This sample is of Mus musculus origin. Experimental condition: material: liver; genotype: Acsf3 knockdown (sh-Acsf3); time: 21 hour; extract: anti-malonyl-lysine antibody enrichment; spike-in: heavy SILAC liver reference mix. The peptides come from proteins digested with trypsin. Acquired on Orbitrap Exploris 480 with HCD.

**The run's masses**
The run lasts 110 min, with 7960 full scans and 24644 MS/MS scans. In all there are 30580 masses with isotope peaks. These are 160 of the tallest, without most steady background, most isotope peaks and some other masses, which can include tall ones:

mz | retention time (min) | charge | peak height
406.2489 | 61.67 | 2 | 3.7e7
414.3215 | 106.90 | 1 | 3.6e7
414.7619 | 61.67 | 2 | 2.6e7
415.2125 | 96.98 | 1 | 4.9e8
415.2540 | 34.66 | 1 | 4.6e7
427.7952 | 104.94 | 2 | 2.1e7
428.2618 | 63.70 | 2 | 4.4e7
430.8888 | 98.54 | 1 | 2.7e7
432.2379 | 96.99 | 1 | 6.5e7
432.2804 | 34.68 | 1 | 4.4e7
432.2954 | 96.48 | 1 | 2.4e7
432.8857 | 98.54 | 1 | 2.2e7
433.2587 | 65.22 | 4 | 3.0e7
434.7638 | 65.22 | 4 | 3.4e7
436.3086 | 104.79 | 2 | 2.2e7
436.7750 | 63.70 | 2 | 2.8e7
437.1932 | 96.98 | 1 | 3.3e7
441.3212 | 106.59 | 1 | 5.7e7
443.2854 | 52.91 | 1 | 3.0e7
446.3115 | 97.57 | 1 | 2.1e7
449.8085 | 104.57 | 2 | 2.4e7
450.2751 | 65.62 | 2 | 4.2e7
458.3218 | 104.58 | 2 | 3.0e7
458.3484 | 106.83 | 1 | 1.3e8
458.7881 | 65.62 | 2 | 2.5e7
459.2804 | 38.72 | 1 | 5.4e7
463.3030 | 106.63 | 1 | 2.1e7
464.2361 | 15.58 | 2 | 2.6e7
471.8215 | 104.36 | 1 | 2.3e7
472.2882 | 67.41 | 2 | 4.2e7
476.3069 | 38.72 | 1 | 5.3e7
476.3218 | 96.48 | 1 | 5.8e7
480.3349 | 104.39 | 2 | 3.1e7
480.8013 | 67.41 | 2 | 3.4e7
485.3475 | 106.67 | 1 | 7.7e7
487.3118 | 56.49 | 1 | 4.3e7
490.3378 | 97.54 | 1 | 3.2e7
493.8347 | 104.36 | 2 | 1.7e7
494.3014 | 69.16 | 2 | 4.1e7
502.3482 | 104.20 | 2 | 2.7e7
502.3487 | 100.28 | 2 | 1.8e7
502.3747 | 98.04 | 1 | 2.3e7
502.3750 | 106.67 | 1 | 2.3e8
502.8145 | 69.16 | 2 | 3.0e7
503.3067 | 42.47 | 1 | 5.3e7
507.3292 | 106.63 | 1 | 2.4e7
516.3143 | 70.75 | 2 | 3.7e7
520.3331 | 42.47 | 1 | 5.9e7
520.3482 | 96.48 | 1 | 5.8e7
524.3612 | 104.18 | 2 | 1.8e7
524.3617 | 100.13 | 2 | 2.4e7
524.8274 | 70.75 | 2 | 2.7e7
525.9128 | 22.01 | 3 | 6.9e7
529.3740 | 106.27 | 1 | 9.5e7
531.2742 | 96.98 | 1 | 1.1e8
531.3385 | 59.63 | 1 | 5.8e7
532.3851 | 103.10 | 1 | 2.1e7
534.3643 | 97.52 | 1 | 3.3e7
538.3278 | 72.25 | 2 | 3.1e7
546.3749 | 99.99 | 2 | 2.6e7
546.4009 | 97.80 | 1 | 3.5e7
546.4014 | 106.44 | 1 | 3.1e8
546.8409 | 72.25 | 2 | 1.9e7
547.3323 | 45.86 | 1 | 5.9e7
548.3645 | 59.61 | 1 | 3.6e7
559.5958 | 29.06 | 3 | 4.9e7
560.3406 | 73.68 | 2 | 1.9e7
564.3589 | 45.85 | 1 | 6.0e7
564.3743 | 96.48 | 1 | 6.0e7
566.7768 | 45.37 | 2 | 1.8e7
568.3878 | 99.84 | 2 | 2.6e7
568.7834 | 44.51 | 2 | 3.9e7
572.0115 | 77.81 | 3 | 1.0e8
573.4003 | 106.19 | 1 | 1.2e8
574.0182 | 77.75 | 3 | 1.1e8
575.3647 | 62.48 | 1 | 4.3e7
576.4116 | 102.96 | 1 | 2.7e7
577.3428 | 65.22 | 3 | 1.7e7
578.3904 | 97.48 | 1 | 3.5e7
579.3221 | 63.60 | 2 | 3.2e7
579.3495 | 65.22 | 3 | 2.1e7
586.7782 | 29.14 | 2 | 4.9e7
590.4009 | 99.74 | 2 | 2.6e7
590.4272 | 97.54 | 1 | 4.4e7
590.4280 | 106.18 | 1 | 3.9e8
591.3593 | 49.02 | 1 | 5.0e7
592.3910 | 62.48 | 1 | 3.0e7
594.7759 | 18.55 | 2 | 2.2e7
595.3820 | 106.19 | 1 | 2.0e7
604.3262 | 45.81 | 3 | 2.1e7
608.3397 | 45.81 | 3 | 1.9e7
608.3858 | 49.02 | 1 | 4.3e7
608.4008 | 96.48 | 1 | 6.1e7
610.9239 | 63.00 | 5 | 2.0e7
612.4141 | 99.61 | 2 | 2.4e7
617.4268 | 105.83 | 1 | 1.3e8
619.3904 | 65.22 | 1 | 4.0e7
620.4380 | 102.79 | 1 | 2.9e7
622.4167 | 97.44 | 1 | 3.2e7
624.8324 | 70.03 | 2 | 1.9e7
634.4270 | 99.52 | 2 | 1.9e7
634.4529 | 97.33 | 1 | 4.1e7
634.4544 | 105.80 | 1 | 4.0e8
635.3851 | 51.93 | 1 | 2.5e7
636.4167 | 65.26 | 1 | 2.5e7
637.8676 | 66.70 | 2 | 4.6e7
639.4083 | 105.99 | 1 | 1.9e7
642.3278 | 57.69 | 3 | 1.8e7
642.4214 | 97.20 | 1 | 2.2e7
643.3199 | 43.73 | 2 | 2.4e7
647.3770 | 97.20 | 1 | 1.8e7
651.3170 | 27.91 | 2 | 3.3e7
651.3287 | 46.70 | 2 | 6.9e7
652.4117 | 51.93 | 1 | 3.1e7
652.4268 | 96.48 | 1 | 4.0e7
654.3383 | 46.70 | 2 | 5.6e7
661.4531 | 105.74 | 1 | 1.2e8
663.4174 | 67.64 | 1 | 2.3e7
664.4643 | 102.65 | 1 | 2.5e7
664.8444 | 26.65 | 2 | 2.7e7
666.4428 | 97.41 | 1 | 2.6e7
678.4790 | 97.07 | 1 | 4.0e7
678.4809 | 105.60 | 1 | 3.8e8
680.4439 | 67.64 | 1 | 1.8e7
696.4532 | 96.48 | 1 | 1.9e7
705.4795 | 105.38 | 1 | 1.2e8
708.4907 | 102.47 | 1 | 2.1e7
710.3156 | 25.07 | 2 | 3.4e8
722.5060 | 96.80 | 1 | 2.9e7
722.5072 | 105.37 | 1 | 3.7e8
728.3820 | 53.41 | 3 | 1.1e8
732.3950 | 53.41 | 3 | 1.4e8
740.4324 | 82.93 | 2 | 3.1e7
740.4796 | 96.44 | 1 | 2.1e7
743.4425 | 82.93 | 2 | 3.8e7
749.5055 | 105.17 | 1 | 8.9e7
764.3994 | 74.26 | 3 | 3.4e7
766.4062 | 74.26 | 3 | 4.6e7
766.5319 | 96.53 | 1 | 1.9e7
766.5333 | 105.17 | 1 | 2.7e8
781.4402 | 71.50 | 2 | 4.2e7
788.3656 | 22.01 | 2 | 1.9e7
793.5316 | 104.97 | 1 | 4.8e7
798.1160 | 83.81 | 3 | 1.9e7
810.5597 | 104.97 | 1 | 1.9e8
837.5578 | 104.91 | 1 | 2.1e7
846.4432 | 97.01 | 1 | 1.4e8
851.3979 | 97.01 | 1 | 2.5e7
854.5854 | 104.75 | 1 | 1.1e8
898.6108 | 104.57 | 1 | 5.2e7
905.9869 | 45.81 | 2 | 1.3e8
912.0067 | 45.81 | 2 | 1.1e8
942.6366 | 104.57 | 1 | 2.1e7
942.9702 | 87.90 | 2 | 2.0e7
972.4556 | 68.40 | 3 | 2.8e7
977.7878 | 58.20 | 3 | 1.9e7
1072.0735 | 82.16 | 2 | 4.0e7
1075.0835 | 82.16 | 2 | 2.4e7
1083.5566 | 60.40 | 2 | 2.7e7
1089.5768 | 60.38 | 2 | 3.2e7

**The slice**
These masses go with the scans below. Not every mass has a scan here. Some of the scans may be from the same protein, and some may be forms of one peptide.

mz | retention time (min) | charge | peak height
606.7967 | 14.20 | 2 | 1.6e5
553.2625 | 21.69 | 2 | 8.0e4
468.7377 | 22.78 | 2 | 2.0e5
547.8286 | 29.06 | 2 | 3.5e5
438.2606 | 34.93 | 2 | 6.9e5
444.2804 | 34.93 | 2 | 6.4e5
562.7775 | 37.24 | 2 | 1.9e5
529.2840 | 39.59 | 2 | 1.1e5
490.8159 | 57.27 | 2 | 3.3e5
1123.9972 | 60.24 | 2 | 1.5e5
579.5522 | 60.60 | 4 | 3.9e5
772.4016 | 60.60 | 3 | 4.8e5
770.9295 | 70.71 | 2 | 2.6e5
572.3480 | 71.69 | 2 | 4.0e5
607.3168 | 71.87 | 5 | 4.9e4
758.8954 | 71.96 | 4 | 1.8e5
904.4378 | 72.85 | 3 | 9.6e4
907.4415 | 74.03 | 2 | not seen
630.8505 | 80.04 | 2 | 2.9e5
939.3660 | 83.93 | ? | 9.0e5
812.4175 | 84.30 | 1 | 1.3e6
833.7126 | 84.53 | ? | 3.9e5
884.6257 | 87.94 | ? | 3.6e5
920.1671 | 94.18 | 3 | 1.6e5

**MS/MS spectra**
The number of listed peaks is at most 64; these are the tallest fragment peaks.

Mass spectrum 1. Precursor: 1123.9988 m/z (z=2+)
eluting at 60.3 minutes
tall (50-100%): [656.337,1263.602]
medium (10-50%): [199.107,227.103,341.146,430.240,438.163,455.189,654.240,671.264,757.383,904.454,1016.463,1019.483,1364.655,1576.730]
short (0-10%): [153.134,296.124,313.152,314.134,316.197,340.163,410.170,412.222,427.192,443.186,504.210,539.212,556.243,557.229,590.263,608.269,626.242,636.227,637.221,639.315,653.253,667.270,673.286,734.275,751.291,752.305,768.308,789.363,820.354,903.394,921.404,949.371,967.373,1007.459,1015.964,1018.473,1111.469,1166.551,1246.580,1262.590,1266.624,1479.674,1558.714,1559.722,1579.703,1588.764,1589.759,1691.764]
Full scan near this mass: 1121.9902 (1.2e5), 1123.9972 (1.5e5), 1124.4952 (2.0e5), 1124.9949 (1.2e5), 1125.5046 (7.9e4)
Leading candidate: DTPENNPDTPFDFTPENYK[+6.0201]
Confidence: confident, 99%
From: NADH dehydrogenase [ubiquinone] flavoprotein 2, mitochondrial (Ndufv2, Q9D6J6)
What each peak is: 153.134 (y1) | 316.197 (y2) | 430.240 (y3) | 656.337 (y5) | 757.383 (y6) | 904.454 (y7) | 1019.483 (y8) | 1166.551 (y9) | 1263.602 (y10) | 1364.655 (y11) | 1479.674 (y12) | 1576.730 (y13) | 1015.964 (y17++) | 314.134 (b3) | 443.186 (b4) | 557.229 (b5) | 671.264 (b6) | 768.308 (b7) | 639.315 (y5-NH3) | 1246.580 (y10-NH3) | 1558.714 (y13-H2O) | 1559.722 (y13-NH3) | 1007.459 (y17-NH3++) | 296.124 (b3-H2O) | 539.212 (b5-H2O) | 653.253 (b6-H2O) | 654.240 (b6-NH3) | 751.291 (b7-NH3) | 967.373 (b9-NH3) | 199.107 (TP internal) | 227.103 (PE internal) | 341.146 (PEN internal) | 410.170 (FDF internal) | 455.189 (PENN internal) | 504.210 (PENY internal) | 608.269 (PFDFT internal) | 667.270 (PENNPD internal) | 673.286 (PDTPFD internal) | 1016.463 (y17++ 13C)

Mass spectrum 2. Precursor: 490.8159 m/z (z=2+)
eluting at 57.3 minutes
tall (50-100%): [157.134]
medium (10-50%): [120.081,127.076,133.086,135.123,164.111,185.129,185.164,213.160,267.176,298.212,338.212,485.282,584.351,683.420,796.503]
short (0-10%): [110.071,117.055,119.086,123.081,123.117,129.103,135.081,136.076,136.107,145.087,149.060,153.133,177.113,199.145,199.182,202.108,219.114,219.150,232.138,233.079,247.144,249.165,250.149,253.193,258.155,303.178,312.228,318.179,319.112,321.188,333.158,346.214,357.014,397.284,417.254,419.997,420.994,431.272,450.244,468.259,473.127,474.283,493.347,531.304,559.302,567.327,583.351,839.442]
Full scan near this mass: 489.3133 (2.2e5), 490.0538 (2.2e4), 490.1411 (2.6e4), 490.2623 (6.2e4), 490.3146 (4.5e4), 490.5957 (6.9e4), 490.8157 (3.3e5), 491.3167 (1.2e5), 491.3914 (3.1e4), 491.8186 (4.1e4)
Leading candidate: AILVVFANK[+6.0201]
Confidence: confident, 99%
From: ADP-ribosylation factor-like protein 1 (Arl1, P61211)
What each peak is: 153.133 (y1) | 267.176 (y2) | 338.212 (y3) | 485.282 (y4) | 584.351 (y5) | 683.420 (y6) | 796.503 (y7) | 185.129 (b2) | 298.212 (b3) | 397.284 (b4) | 135.123 (y1-H2O) | 136.107 (y1-NH3) | 249.165 (y2-H2O) | 250.149 (y2-NH3) | 321.188 (y3-NH3) | 468.259 (y4-NH3) | 567.327 (y5-NH3) | 157.134 (a2) | 185.164 (LV-CO internal) | 199.145 (VV internal) | 213.160 (LV internal) | 219.114 (FA internal) | 219.150 (VF-CO internal) | 247.144 (VF internal) | 312.228 (LVV internal) | 318.179 (VFA internal) | 333.158 (FAN internal) | 346.214 (VVF internal) | 120.081 (imm F)

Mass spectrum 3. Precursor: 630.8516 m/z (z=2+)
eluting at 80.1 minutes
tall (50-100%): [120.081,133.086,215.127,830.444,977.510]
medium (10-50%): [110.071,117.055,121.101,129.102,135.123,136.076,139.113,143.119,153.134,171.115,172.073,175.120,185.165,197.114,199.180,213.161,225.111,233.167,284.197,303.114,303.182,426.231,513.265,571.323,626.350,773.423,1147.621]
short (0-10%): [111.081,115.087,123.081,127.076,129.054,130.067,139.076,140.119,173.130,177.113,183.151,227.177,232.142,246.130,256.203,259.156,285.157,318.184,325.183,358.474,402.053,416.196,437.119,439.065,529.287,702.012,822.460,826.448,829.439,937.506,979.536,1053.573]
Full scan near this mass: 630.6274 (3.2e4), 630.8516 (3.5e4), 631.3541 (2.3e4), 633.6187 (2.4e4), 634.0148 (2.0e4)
Leading candidate: LGIFGFLSTGDK[+6.0201]
Confidence: confident, 99%
From: Carboxylesterase 3A (Ces3a, Q63880) (or a close relative)
What each peak is: 153.134 (y1) | 325.183 (y3) | 426.231 (y4) | 513.265 (y5) | 626.350 (y6) | 773.423 (y7) | 830.444 (y8) | 977.510 (y9) | 1147.621 (y11) | 171.115 (b2) | 284.197 (b3) | 135.123 (y1-H2O) | 143.119 (a2) | 256.203 (a3) | 318.184 (GIF internal) | 120.081 (imm F)

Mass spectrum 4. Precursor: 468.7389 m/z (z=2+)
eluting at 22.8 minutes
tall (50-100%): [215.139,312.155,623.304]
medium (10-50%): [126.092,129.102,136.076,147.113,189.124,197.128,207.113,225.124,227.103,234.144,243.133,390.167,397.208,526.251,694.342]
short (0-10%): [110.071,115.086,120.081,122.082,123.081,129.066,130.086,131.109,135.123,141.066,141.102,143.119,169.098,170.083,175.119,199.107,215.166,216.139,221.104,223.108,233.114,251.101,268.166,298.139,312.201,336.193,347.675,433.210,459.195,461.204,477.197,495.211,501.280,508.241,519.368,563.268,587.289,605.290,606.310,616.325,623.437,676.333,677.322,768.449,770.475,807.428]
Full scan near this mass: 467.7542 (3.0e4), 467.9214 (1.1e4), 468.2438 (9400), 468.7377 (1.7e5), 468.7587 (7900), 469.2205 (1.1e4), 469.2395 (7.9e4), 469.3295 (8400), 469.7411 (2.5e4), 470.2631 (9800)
Leading candidate: ELAPEYSK
Confidence: confident, 99%
From: Protein disulfide-isomerase A2 (Pdia2, D3Z6P0)
What each peak is: 147.113 (y1) | 234.144 (y2) | 397.208 (y3) | 526.251 (y4) | 623.304 (y5) | 312.155 (y5++) | 694.342 (y6) | 347.675 (y6++) | 807.428 (y7) | 243.133 (b2) | 129.102 (y1-H2O) | 130.086 (y1-NH3) | 508.241 (y4-H2O) | 605.290 (y5-H2O) | 676.333 (y6-H2O) | 677.322 (y6-NH3) | 225.124 (b2-H2O) | 215.139 (a2) | 141.102 (AP-CO internal) | 169.098 (AP internal) | 199.107 (PE-CO internal) | 223.108 (YS-CO internal) | 227.103 (PE internal) | 251.101 (YS internal) | 298.139 (APE internal) | 390.167 (PEY internal) | 461.204 (APEY internal) | 477.197 (PEYS internal) | 136.076 (imm Y)

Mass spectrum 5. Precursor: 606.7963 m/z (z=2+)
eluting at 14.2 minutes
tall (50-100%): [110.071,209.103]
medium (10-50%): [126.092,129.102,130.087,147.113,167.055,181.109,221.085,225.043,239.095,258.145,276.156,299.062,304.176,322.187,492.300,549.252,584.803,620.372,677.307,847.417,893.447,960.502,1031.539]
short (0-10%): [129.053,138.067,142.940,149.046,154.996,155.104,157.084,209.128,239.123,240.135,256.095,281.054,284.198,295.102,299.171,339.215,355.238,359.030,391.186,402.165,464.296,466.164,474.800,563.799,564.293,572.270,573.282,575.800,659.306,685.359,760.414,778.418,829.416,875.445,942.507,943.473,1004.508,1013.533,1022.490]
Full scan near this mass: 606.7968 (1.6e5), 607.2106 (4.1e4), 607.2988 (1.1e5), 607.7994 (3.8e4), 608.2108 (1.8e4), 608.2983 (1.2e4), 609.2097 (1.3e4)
Leading candidate: HALK[+86.0004]GAGTDEK
Confidence: confident, 99%
From: Annexin A5 (Anxa5, P48036)
What each peak is: 147.113 (y1) | 276.156 (y2) | 391.186 (y3) | 549.252 (y5) | 677.307 (y7) | 209.103 (b2) | 322.187 (b3) | 129.102 (y1-H2O) | 130.087 (y1-NH3) | 258.145 (y2-H2O) | 659.306 (y7-H2O) | 304.176 (b3-H2O) | 181.109 (a2) | 110.071 (imm H)

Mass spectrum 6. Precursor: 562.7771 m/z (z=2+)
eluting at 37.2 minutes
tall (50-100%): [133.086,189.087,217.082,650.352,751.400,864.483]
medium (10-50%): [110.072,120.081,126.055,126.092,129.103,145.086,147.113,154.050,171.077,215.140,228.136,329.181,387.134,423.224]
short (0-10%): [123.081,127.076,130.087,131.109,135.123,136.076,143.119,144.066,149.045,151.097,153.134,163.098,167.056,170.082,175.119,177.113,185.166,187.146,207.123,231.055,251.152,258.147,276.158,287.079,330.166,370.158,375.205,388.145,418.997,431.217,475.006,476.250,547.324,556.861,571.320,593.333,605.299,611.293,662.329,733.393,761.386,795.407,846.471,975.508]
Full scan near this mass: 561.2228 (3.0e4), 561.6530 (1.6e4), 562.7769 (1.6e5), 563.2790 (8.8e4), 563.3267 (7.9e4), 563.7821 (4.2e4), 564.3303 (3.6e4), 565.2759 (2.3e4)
Leading candidate: SELTGK[+86.0004]FEK
Confidence: confident, 99%
From: Annexin A5 (Anxa5, P48036)
What each peak is: 147.113 (y1) | 276.158 (y2) | 423.224 (y3) | 217.082 (b2) | 330.166 (b3) | 431.217 (b4) | 129.103 (y1-H2O) | 130.087 (y1-NH3) | 258.147 (y2-H2O) | 189.087 (a2) | 120.081 (imm F)

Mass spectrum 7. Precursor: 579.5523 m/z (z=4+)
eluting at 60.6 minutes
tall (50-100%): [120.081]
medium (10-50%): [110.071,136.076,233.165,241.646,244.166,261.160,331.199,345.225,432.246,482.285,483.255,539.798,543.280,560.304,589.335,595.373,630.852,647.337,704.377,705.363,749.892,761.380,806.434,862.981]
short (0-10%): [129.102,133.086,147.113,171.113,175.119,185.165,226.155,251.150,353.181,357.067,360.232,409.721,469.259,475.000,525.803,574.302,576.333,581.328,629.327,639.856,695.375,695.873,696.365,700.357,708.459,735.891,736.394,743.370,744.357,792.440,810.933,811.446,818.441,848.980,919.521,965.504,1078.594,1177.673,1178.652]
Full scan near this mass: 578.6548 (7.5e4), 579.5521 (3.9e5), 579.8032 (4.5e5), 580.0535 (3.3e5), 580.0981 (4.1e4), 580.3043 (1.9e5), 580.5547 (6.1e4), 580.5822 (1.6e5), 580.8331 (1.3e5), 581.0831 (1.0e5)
Leading candidate: FLVIHSMHLVTEFNSQTSPK
Confidence: confident, 99%
From: Protein disulfide-isomerase A2 (Pdia2, D3Z6P0)
What each peak is: 147.113 (y1) | 244.166 (y2) | 331.199 (y3) | 432.246 (y4) | 560.304 (y5) | 647.337 (y6) | 761.380 (y7) | 261.160 (b2) | 360.232 (b3) | 965.504 (b8) | 483.255 (b8++) | 1078.594 (b9) | 539.798 (b9++) | 589.335 (b10++) | 639.856 (b11++) | 704.377 (b12++) | 129.102 (y1-H2O) | 226.155 (y2-H2O) | 543.280 (y5-NH3) | 629.327 (y6-H2O) | 743.370 (y7-H2O) | 744.357 (y7-NH3) | 630.852 (b11-H2O++) | 695.375 (b12-H2O++) | 233.165 (a2) | 251.150 (IH internal) | 110.071 (imm H) | 120.081 (imm F) | 695.873 (b12-H2O++ 13C)

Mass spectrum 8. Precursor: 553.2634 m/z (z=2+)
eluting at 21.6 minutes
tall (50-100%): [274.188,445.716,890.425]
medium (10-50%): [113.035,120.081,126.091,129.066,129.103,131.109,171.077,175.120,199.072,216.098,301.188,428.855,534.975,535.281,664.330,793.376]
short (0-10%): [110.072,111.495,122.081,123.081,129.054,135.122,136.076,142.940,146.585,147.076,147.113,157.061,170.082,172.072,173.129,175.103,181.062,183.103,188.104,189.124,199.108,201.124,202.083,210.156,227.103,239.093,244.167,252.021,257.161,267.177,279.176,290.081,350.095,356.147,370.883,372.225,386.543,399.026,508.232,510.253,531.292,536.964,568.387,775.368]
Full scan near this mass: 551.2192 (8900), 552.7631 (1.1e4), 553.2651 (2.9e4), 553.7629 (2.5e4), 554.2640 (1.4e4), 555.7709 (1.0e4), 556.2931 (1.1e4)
Leading candidate: TNPEEYAGPK
Confidence: confident, 99%
From: Protein disulfide-isomerase A2 (Pdia2, D3Z6P0)
What each peak is: 147.113 (y1) | 244.167 (y2) | 301.188 (y3) | 372.225 (y4) | 535.281 (y5) | 664.330 (y6) | 793.376 (y7) | 890.425 (y8) | 445.716 (y8++) | 216.098 (b2) | 129.103 (y1-H2O) | 775.368 (y7-H2O) | 199.072 (b2-NH3) | 188.104 (a2) | 129.066 (AG internal) | 199.108 (PE-CO internal) | 227.103 (PE internal) | 356.147 (PEE internal) | 136.076 (imm Y)

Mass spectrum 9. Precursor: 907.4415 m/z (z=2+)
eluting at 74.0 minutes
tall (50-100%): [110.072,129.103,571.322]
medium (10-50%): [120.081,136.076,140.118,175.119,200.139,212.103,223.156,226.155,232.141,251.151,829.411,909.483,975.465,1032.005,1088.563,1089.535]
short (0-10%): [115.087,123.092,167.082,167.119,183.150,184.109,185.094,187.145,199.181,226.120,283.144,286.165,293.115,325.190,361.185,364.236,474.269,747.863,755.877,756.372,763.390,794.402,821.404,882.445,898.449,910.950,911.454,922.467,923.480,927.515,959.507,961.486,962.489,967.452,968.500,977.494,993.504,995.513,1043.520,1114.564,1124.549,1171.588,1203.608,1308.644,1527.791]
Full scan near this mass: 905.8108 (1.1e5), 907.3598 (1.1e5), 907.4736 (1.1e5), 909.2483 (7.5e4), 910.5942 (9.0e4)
Leading candidate: QLSLTM[+15.9949]MAQWSQFAR
Confidence: probable, 90%
From: Carboxylesterase 3A (Ces3a, Q63880) (or a close relative)
What each peak is: 175.119 (y1) | 794.402 (y6) | 922.467 (y7) | 993.504 (y8) | 1124.549 (y9) | 821.404 (b7) | 898.449 (prec-H2O++) | 120.081 (imm F)

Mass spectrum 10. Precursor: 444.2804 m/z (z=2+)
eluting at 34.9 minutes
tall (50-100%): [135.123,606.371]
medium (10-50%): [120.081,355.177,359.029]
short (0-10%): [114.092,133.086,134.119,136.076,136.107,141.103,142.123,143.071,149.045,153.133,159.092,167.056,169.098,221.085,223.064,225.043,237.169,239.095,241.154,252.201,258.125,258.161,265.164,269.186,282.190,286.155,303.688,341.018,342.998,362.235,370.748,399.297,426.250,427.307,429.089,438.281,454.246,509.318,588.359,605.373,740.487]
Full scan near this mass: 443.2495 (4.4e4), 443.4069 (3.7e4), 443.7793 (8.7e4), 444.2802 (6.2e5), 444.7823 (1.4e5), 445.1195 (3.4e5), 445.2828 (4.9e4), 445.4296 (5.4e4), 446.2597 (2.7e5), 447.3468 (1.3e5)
Leading candidate: FK[+6.0201]PAWVK[+6.0201]
Confidence: confident, 99%
From: Carboxylesterase 3A (Ces3a, Q63880) (or a close relative)
What each peak is: 153.133 (y1) | 252.201 (y2) | 438.281 (y3) | 509.318 (y4) | 606.371 (y5) | 303.688 (y5++) | 740.487 (y6) | 370.748 (y6++) | 282.190 (b2) | 135.123 (y1-H2O) | 136.107 (y1-NH3) | 362.235 (y6-NH3++) | 265.164 (b2-NH3) | 355.177 (PAW internal) | 454.246 (PAWV internal) | 120.081 (imm F) | 159.092 (imm W)

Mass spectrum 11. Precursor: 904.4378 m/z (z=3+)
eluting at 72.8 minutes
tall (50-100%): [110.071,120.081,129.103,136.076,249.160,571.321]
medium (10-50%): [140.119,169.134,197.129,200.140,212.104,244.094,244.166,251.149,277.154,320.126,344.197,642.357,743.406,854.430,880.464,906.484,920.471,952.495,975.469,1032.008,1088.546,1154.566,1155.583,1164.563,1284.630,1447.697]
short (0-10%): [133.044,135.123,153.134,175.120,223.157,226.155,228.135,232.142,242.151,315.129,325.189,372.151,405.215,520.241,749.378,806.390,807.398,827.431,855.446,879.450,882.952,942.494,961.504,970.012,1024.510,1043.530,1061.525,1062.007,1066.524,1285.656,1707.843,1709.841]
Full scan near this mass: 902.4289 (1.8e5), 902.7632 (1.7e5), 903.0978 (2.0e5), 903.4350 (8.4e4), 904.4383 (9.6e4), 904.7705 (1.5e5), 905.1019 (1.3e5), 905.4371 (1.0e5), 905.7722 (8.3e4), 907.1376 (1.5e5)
Leading candidate: YLQDAGC[+57.0215]PVFLYEFQHTPSSFAK[+6.0201]
Confidence: confident, 99%
From: Carboxylesterase 3A (Ces3a, Q63880)
What each peak is: 153.134 (y1) | 642.357 (y6) | 743.406 (y7) | 880.464 (y8) | 1155.583 (y10) | 1284.630 (y11) | 1447.697 (y12) | 1707.843 (y14) | 854.430 (y14++) | 952.495 (y16++) | 277.154 (b2) | 405.215 (b3) | 520.241 (b4) | 135.123 (y1-H2O) | 249.160 (a2) | 169.134 (PV-CO internal) | 197.129 (PV internal) | 242.151 (LQ internal) | 244.094 (QD internal) | 315.129 (QDA internal) | 344.197 (PVF internal) | 372.151 (QDAG internal) | 110.071 (imm H) | 120.081 (imm F) | 133.044 (imm C(cam)) | 136.076 (imm Y)

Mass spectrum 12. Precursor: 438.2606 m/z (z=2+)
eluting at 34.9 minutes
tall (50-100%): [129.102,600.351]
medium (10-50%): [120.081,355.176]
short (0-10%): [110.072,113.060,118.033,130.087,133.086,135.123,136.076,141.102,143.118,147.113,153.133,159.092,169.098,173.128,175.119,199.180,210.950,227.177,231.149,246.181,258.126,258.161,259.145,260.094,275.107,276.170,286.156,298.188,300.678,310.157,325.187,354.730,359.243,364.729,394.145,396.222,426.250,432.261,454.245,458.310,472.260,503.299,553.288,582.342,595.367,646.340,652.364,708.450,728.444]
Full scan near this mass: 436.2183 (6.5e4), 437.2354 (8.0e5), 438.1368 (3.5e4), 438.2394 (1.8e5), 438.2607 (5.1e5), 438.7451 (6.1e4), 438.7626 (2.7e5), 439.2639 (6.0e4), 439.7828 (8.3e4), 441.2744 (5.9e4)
Leading candidate: FKPAWVK
Confidence: confident, 99%
From: Carboxylesterase 3A (Ces3a, Q63880) (or a close relative)
What each peak is: 147.113 (y1) | 246.181 (y2) | 432.261 (y3) | 503.299 (y4) | 600.351 (y5) | 300.678 (y5++) | 728.444 (y6) | 364.729 (y6++) | 276.170 (b2) | 129.102 (y1-H2O) | 130.087 (y1-NH3) | 258.161 (b2-H2O) | 259.145 (b2-NH3) | 426.250 (b4-H2O) | 355.176 (PAW internal) | 454.245 (PAWV internal) | 120.081 (imm F) | 159.092 (imm W)

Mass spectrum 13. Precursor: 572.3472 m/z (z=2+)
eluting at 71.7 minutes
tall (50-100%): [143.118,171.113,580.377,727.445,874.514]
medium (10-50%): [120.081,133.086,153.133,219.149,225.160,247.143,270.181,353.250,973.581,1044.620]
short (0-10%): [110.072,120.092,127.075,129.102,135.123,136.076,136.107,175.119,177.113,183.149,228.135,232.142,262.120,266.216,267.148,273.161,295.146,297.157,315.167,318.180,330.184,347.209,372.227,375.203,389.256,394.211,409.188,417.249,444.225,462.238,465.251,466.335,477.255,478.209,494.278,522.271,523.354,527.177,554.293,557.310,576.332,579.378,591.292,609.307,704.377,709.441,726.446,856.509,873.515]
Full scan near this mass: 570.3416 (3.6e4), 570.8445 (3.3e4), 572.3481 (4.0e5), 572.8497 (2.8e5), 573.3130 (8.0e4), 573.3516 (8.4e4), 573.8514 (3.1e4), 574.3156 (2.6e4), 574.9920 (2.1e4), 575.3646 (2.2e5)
Leading candidate: VAVFFGGLSIK[+6.0201]
Confidence: confident, 99%
From: Spliceosome RNA helicase Ddx39b (Ddx39b, Q9Z1N5)
What each peak is: 153.133 (y1) | 266.216 (y2) | 353.250 (y3) | 466.335 (y4) | 523.354 (y5) | 580.377 (y6) | 727.445 (y7) | 874.514 (y8) | 973.581 (y9) | 1044.620 (y10) | 171.113 (b2) | 270.181 (b3) | 417.249 (b4) | 135.123 (y1-H2O) | 136.107 (y1-NH3) | 709.441 (y7-H2O) | 856.509 (y8-H2O) | 143.118 (a2) | 389.256 (a4) | 219.149 (VF-CO internal) | 228.135 (GGL internal) | 247.143 (VF internal) | 262.120 (FGG internal) | 267.148 (FF-CO internal) | 295.146 (FF internal) | 315.167 (GGLS internal) | 318.180 (AVF internal) | 375.203 (FGGL internal) | 394.211 (VFF internal) | 409.188 (FFGG internal) | 465.251 (AVFF internal) | 120.081 (imm F)

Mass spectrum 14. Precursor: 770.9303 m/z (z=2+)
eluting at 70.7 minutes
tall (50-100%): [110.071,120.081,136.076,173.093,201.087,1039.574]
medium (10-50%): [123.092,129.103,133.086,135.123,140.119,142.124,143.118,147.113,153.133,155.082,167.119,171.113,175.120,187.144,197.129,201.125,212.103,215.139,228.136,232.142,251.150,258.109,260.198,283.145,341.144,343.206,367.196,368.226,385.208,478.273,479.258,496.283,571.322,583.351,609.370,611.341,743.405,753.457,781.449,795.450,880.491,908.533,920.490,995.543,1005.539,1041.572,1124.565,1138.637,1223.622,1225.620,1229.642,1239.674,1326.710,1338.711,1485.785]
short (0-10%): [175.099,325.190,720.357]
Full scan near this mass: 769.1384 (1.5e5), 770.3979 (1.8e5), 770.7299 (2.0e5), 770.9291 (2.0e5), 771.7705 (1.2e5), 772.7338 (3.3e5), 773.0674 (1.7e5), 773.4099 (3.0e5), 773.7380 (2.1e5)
Leading candidate: LTSTVMLWLQTNK[+6.0201]
Confidence: confident, 99%
From: F-actin-capping protein subunit beta (Capzb, P47757)
What each peak is: 153.133 (y1) | 368.226 (y3) | 496.283 (y4) | 609.370 (y5) | 795.450 (y6) | 908.533 (y7) | 1039.574 (y8) | 1138.637 (y9) | 1239.674 (y10) | 1326.710 (y11) | 215.139 (b2) | 135.123 (y1-H2O) | 478.273 (y4-H2O) | 479.258 (y4-NH3) | 611.341 (y10-H2O++) | 197.129 (b2-H2O) | 385.208 (b4-H2O) | 187.144 (a2)

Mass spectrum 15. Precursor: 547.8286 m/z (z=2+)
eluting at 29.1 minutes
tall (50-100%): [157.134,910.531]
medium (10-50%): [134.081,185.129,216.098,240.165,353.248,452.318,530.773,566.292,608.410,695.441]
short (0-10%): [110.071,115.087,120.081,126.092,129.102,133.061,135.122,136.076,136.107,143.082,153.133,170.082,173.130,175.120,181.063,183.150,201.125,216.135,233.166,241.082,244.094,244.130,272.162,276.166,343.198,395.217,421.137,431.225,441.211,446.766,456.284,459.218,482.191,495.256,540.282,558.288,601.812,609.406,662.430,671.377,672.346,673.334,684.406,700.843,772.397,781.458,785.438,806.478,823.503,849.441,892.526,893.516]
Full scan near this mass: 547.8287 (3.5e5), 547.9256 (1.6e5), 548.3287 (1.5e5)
Leading candidate: AISQSGVVISK[+6.0201]
Confidence: confident, 99%
From: Carboxylesterase 3A (Ces3a, Q63880)
What each peak is: 153.133 (y1) | 240.165 (y2) | 353.248 (y3) | 452.318 (y4) | 608.410 (y6) | 695.441 (y7) | 823.503 (y8) | 910.531 (y9) | 185.129 (b2) | 272.162 (b3) | 135.122 (y1-H2O) | 136.107 (y1-NH3) | 806.478 (y8-NH3) | 892.526 (y9-H2O) | 893.516 (y9-NH3) | 446.766 (y9-H2O++) | 157.134 (a2) | 173.130 (IS-CO internal) | 201.125 (IS internal) | 216.098 (SQ internal) | 244.130 (SGV internal) | 343.198 (SGVV internal)

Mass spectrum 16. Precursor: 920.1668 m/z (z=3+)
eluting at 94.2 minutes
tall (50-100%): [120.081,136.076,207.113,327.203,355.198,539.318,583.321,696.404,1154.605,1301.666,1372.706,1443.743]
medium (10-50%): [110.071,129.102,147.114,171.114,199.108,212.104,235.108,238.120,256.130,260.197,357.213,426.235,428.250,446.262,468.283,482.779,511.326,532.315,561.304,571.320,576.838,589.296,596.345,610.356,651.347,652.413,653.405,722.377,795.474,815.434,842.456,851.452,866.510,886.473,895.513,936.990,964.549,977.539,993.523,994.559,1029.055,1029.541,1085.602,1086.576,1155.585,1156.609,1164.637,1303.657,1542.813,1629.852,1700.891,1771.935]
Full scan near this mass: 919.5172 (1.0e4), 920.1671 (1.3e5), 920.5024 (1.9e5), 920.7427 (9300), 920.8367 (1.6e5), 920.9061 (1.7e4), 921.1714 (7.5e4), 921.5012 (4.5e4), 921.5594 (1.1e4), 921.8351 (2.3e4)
Leading candidate: YAPTGVIAITAASVAAFC[+57.0215]QAVLHGEIK
Confidence: probable, 90%
From: Protein disulfide-isomerase A2 (Pdia2, D3Z6P0)
What each peak is: 147.114 (y1) | 260.197 (y2) | 446.262 (y4) | 583.321 (y5) | 696.404 (y6) | 795.474 (y7) | 866.510 (y8) | 994.559 (y9) | 1154.605 (y10) | 1301.666 (y11) | 651.347 (y11++) | 1372.706 (y12) | 1443.743 (y13) | 722.377 (y13++) | 1542.813 (y14) | 1629.852 (y15) | 815.434 (y15++) | 1700.891 (y16) | 1771.935 (y17) | 886.473 (y17++) | 936.990 (y18++) | 993.523 (y19++) | 1029.055 (y20++) | 1085.602 (y21++) | 235.108 (b2) | 589.296 (b6) | 129.102 (y1-H2O) | 428.250 (y4-H2O) | 977.539 (y9-NH3) | 207.113 (a2) | 561.304 (a6) | 171.114 (VA internal) | 199.108 (PT internal) | 238.120 (PTG-H2O internal) | 256.130 (PTG internal) | 355.198 (PTGV internal) | 357.213 (AITA internal) | 468.283 (PTGVI internal) | 539.318 (PTGVIA internal) | 110.071 (imm H) | 120.081 (imm F) | 136.076 (imm Y)

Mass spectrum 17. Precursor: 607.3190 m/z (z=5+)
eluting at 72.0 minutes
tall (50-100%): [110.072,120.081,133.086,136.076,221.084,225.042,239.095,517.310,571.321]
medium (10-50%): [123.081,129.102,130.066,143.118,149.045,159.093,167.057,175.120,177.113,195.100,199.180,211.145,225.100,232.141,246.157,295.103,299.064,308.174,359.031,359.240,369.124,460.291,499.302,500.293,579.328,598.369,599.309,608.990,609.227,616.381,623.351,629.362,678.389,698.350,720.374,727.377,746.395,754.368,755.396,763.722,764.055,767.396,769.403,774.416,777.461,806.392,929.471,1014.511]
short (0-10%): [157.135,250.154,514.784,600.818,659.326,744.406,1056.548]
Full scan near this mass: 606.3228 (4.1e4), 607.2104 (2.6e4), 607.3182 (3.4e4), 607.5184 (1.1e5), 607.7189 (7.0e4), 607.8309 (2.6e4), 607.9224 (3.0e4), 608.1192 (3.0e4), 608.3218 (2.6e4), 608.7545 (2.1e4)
Leading candidate: GIHSLAVVLMHSYTWAQHEQQVGTLAR
Confidence: confident, 99%
From: 5-oxoprolinase (Oplah, Q8K010)
What each peak is: 175.120 (y1) | 246.157 (y2) | 359.240 (y3) | 460.291 (y4) | 517.310 (y5) | 616.381 (y6) | 308.174 (b3) | 579.328 (b6) | 678.389 (b7) | 777.461 (b8) | 623.351 (b12++) | 755.396 (b14++) | 763.722 (b20+++) | 806.392 (b21+++) | 499.302 (y5-H2O) | 500.293 (y5-NH3) | 250.154 (y5-H2O++) | 598.369 (y6-H2O) | 746.395 (b14-H2O++) | 143.118 (a2) | 110.072 (imm H) | 136.076 (imm Y) | 159.093 (imm W) | 764.055 (b20+++ 13C)

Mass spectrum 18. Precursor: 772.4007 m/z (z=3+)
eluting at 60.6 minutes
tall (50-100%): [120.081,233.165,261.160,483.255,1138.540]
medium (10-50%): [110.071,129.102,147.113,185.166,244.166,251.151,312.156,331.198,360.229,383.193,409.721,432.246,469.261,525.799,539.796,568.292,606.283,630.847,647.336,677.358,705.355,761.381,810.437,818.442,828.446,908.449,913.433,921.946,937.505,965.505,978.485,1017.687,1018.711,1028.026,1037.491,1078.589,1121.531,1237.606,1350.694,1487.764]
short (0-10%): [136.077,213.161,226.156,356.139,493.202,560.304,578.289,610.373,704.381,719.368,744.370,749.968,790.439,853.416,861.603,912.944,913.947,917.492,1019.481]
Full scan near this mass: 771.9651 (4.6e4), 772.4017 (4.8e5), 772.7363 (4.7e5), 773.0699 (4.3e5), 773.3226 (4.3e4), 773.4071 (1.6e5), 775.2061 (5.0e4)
Same neutral mass as scan 7, in a different charge state and at about the same time. Recurring here: scan 7's b12++, y1, y2, y3, y4, y5, y6 and y7.
Leading candidate: FLVIHSMHLVTEFNSQTSPK
Confidence: confident, 99%
From: Protein disulfide-isomerase A2 (Pdia2, D3Z6P0)
What each peak is: 147.113 (y1) | 244.166 (y2) | 331.198 (y3) | 432.246 (y4) | 560.304 (y5) | 647.336 (y6) | 761.381 (y7) | 908.449 (y8) | 1037.491 (y9) | 1138.540 (y10) | 1237.606 (y11) | 1350.694 (y12) | 1487.764 (y13) | 853.416 (y15++) | 921.946 (y16++) | 978.485 (y17++) | 1028.026 (y18++) | 261.160 (b2) | 360.229 (b3) | 610.373 (b5) | 828.446 (b7) | 965.505 (b8) | 483.255 (b8++) | 1078.589 (b9) | 539.796 (b9++) | 704.381 (b12++) | 129.102 (y1-H2O) | 226.156 (y2-H2O) | 1019.481 (y9-H2O) | 912.944 (y16-H2O++) | 913.433 (y16-NH3++) | 810.437 (b7-H2O) | 630.847 (b11-H2O++) | 233.165 (a2) | 937.505 (a8) | 185.166 (LV-CO internal) | 213.161 (LV internal) | 251.151 (IH internal) | 356.139 (HSM internal) | 493.202 (HSMH internal) | 110.071 (imm H) | 120.081 (imm F)

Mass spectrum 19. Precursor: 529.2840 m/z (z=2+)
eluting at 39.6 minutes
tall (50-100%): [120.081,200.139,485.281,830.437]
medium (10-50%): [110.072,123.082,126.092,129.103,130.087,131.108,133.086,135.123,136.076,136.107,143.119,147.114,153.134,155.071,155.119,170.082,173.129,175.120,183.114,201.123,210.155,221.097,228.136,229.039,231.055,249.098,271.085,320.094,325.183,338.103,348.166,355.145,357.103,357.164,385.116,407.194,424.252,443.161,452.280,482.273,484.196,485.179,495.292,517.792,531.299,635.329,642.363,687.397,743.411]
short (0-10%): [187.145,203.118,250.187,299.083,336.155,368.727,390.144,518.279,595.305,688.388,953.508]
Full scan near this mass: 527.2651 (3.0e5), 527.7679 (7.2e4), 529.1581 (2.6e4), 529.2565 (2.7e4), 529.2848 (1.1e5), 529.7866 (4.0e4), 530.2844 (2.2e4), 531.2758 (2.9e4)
Leading candidate: NLSTFAVDGK[+6.0201]
Confidence: confident, 99%
From: Glutamine amidotransferase-like class 1 domain-containing protein 3, mitochondrial (Gatd3, Q9D172)
What each peak is: 153.134 (y1) | 210.155 (y2) | 325.183 (y3) | 424.252 (y4) | 495.292 (y5) | 642.363 (y6) | 743.411 (y7) | 830.437 (y8) | 228.136 (b2) | 135.123 (y1-H2O) | 136.107 (y1-NH3) | 200.139 (a2) | 336.155 (STF internal) | 407.194 (STFA internal) | 120.081 (imm F)

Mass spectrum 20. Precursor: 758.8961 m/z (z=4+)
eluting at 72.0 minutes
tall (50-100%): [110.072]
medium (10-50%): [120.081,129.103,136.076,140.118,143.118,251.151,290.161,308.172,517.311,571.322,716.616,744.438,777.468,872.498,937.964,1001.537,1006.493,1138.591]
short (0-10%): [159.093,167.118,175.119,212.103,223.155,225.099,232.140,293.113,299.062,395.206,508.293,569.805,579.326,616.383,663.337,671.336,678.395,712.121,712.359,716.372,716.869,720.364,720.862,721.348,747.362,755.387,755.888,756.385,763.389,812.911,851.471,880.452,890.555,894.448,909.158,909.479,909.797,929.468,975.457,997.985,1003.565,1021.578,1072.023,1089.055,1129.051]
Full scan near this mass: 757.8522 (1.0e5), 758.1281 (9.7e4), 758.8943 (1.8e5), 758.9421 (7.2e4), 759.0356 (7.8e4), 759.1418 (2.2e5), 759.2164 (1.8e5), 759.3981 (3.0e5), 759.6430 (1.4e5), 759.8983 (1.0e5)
The same neutral mass as scan 17, in a different charge state and at about the same time. Recurring here: that scan's b3, b6, b7, b8, b14++, y1, y5 and y6.
Leading candidate: GIHSLAVVLMHSYTWAQHEQQVGTLAR
Confidence: confident, 99%
From: 5-oxoprolinase (Oplah, Q8K010)
What each peak is: 175.119 (y1) | 517.311 (y5) | 616.383 (y6) | 744.438 (y7) | 872.498 (y8) | 1001.537 (y9) | 1138.591 (y10) | 569.805 (y10++) | 812.911 (y14++) | 894.448 (y15++) | 937.964 (y16++) | 1006.493 (y17++) | 671.336 (y17+++) | 1072.023 (y18++) | 716.372 (y25++++) | 308.172 (b3) | 395.206 (b4) | 508.293 (b5) | 579.326 (b6) | 290.161 (b6++) | 678.395 (b7) | 777.468 (b8) | 890.555 (b9) | 1021.578 (b10) | 755.387 (b14++) | 997.985 (y17-NH3++) | 1003.565 (b10-H2O) | 143.118 (a2) | 223.155 (IH-CO internal) | 225.099 (HS internal) | 251.151 (IH internal) | 110.072 (imm H) | 136.076 (imm Y) | 159.093 (imm W) | 755.888 (b14++ 13C) | 756.385 (b14++ 13C2)

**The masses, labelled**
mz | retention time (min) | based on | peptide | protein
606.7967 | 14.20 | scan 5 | HALK[+86.0004]GAGTDEK | Anxa5
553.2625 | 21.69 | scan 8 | TNPEEYAGPK | Pdia2
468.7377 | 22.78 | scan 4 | ELAPEYSK | Pdia2
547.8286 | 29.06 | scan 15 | AISQSGVVISK[+6.0201] | Ces3a
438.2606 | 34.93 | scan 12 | FKPAWVK | Ces3a (or a close relative)
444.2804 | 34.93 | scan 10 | FK[+6.0201]PAWVK[+6.0201] | Ces3a (or a close relative)
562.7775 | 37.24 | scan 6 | SELTGK[+86.0004]FEK | Anxa5
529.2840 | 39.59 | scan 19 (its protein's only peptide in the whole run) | NLSTFAVDGK[+6.0201] | Gatd3 (rests on one peptide)
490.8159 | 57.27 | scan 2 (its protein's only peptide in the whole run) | AILVVFANK[+6.0201] | Arl1 (rests on one peptide)
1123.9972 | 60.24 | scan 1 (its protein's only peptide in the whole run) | DTPENNPDTPFDFTPENYK[+6.0201] | Ndufv2 (rests on one peptide)
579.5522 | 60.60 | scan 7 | FLVIHSMHLVTEFNSQTSPK | Pdia2
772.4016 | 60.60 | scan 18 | FLVIHSMHLVTEFNSQTSPK | Pdia2
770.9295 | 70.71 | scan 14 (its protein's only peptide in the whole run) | LTSTVMLWLQTNK[+6.0201] | Capzb (rests on one peptide)
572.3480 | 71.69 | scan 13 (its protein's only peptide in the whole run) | VAVFFGGLSIK[+6.0201] | Ddx39b (rests on one peptide)
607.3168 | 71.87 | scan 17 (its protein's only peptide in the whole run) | GIHSLAVVLMHSYTWAQHEQQVGTLAR | Oplah (rests on one peptide)
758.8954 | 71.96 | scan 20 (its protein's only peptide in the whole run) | GIHSLAVVLMHSYTWAQHEQQVGTLAR | Oplah (rests on one peptide)
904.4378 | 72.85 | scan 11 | YLQDAGC[+57.0215]PVFLYEFQHTPSSFAK[+6.0201] | Ces3a
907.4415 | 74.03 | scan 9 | QLSLTM[+15.9949]MAQWSQFAR | Ces3a (or a close relative)
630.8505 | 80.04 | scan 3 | LGIFGFLSTGDK[+6.0201] | Ces3a (or a close relative)
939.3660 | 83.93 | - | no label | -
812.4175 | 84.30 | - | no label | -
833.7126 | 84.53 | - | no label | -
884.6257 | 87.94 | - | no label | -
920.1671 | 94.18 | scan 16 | YAPTGVIAITAASVAAFC[+57.0215]QAVLHGEIK | Pdia2

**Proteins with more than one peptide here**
- Scans 3, 9, 10, 11, 12 and 15: 5 peptides of Carboxylesterase 3A (Ces3a, Q63880). These scans cover residues 183-194, 254-264, 428-457 and 491-505 of its 571 residues. 3 of the peptides could also come from a close relative.
- Scans 4, 7, 8, 16 and 18: 4 peptides of Protein disulfide-isomerase A2 (Pdia2, D3Z6P0). These scans cover residues 79-86, 132-141, 253-272 and 350-376 of its 527 residues.
- Scans 5 and 6: 2 peptides of Annexin A5 (Anxa5, P48036). These scans cover residues 69-77 and 96-106 of its 319 residues.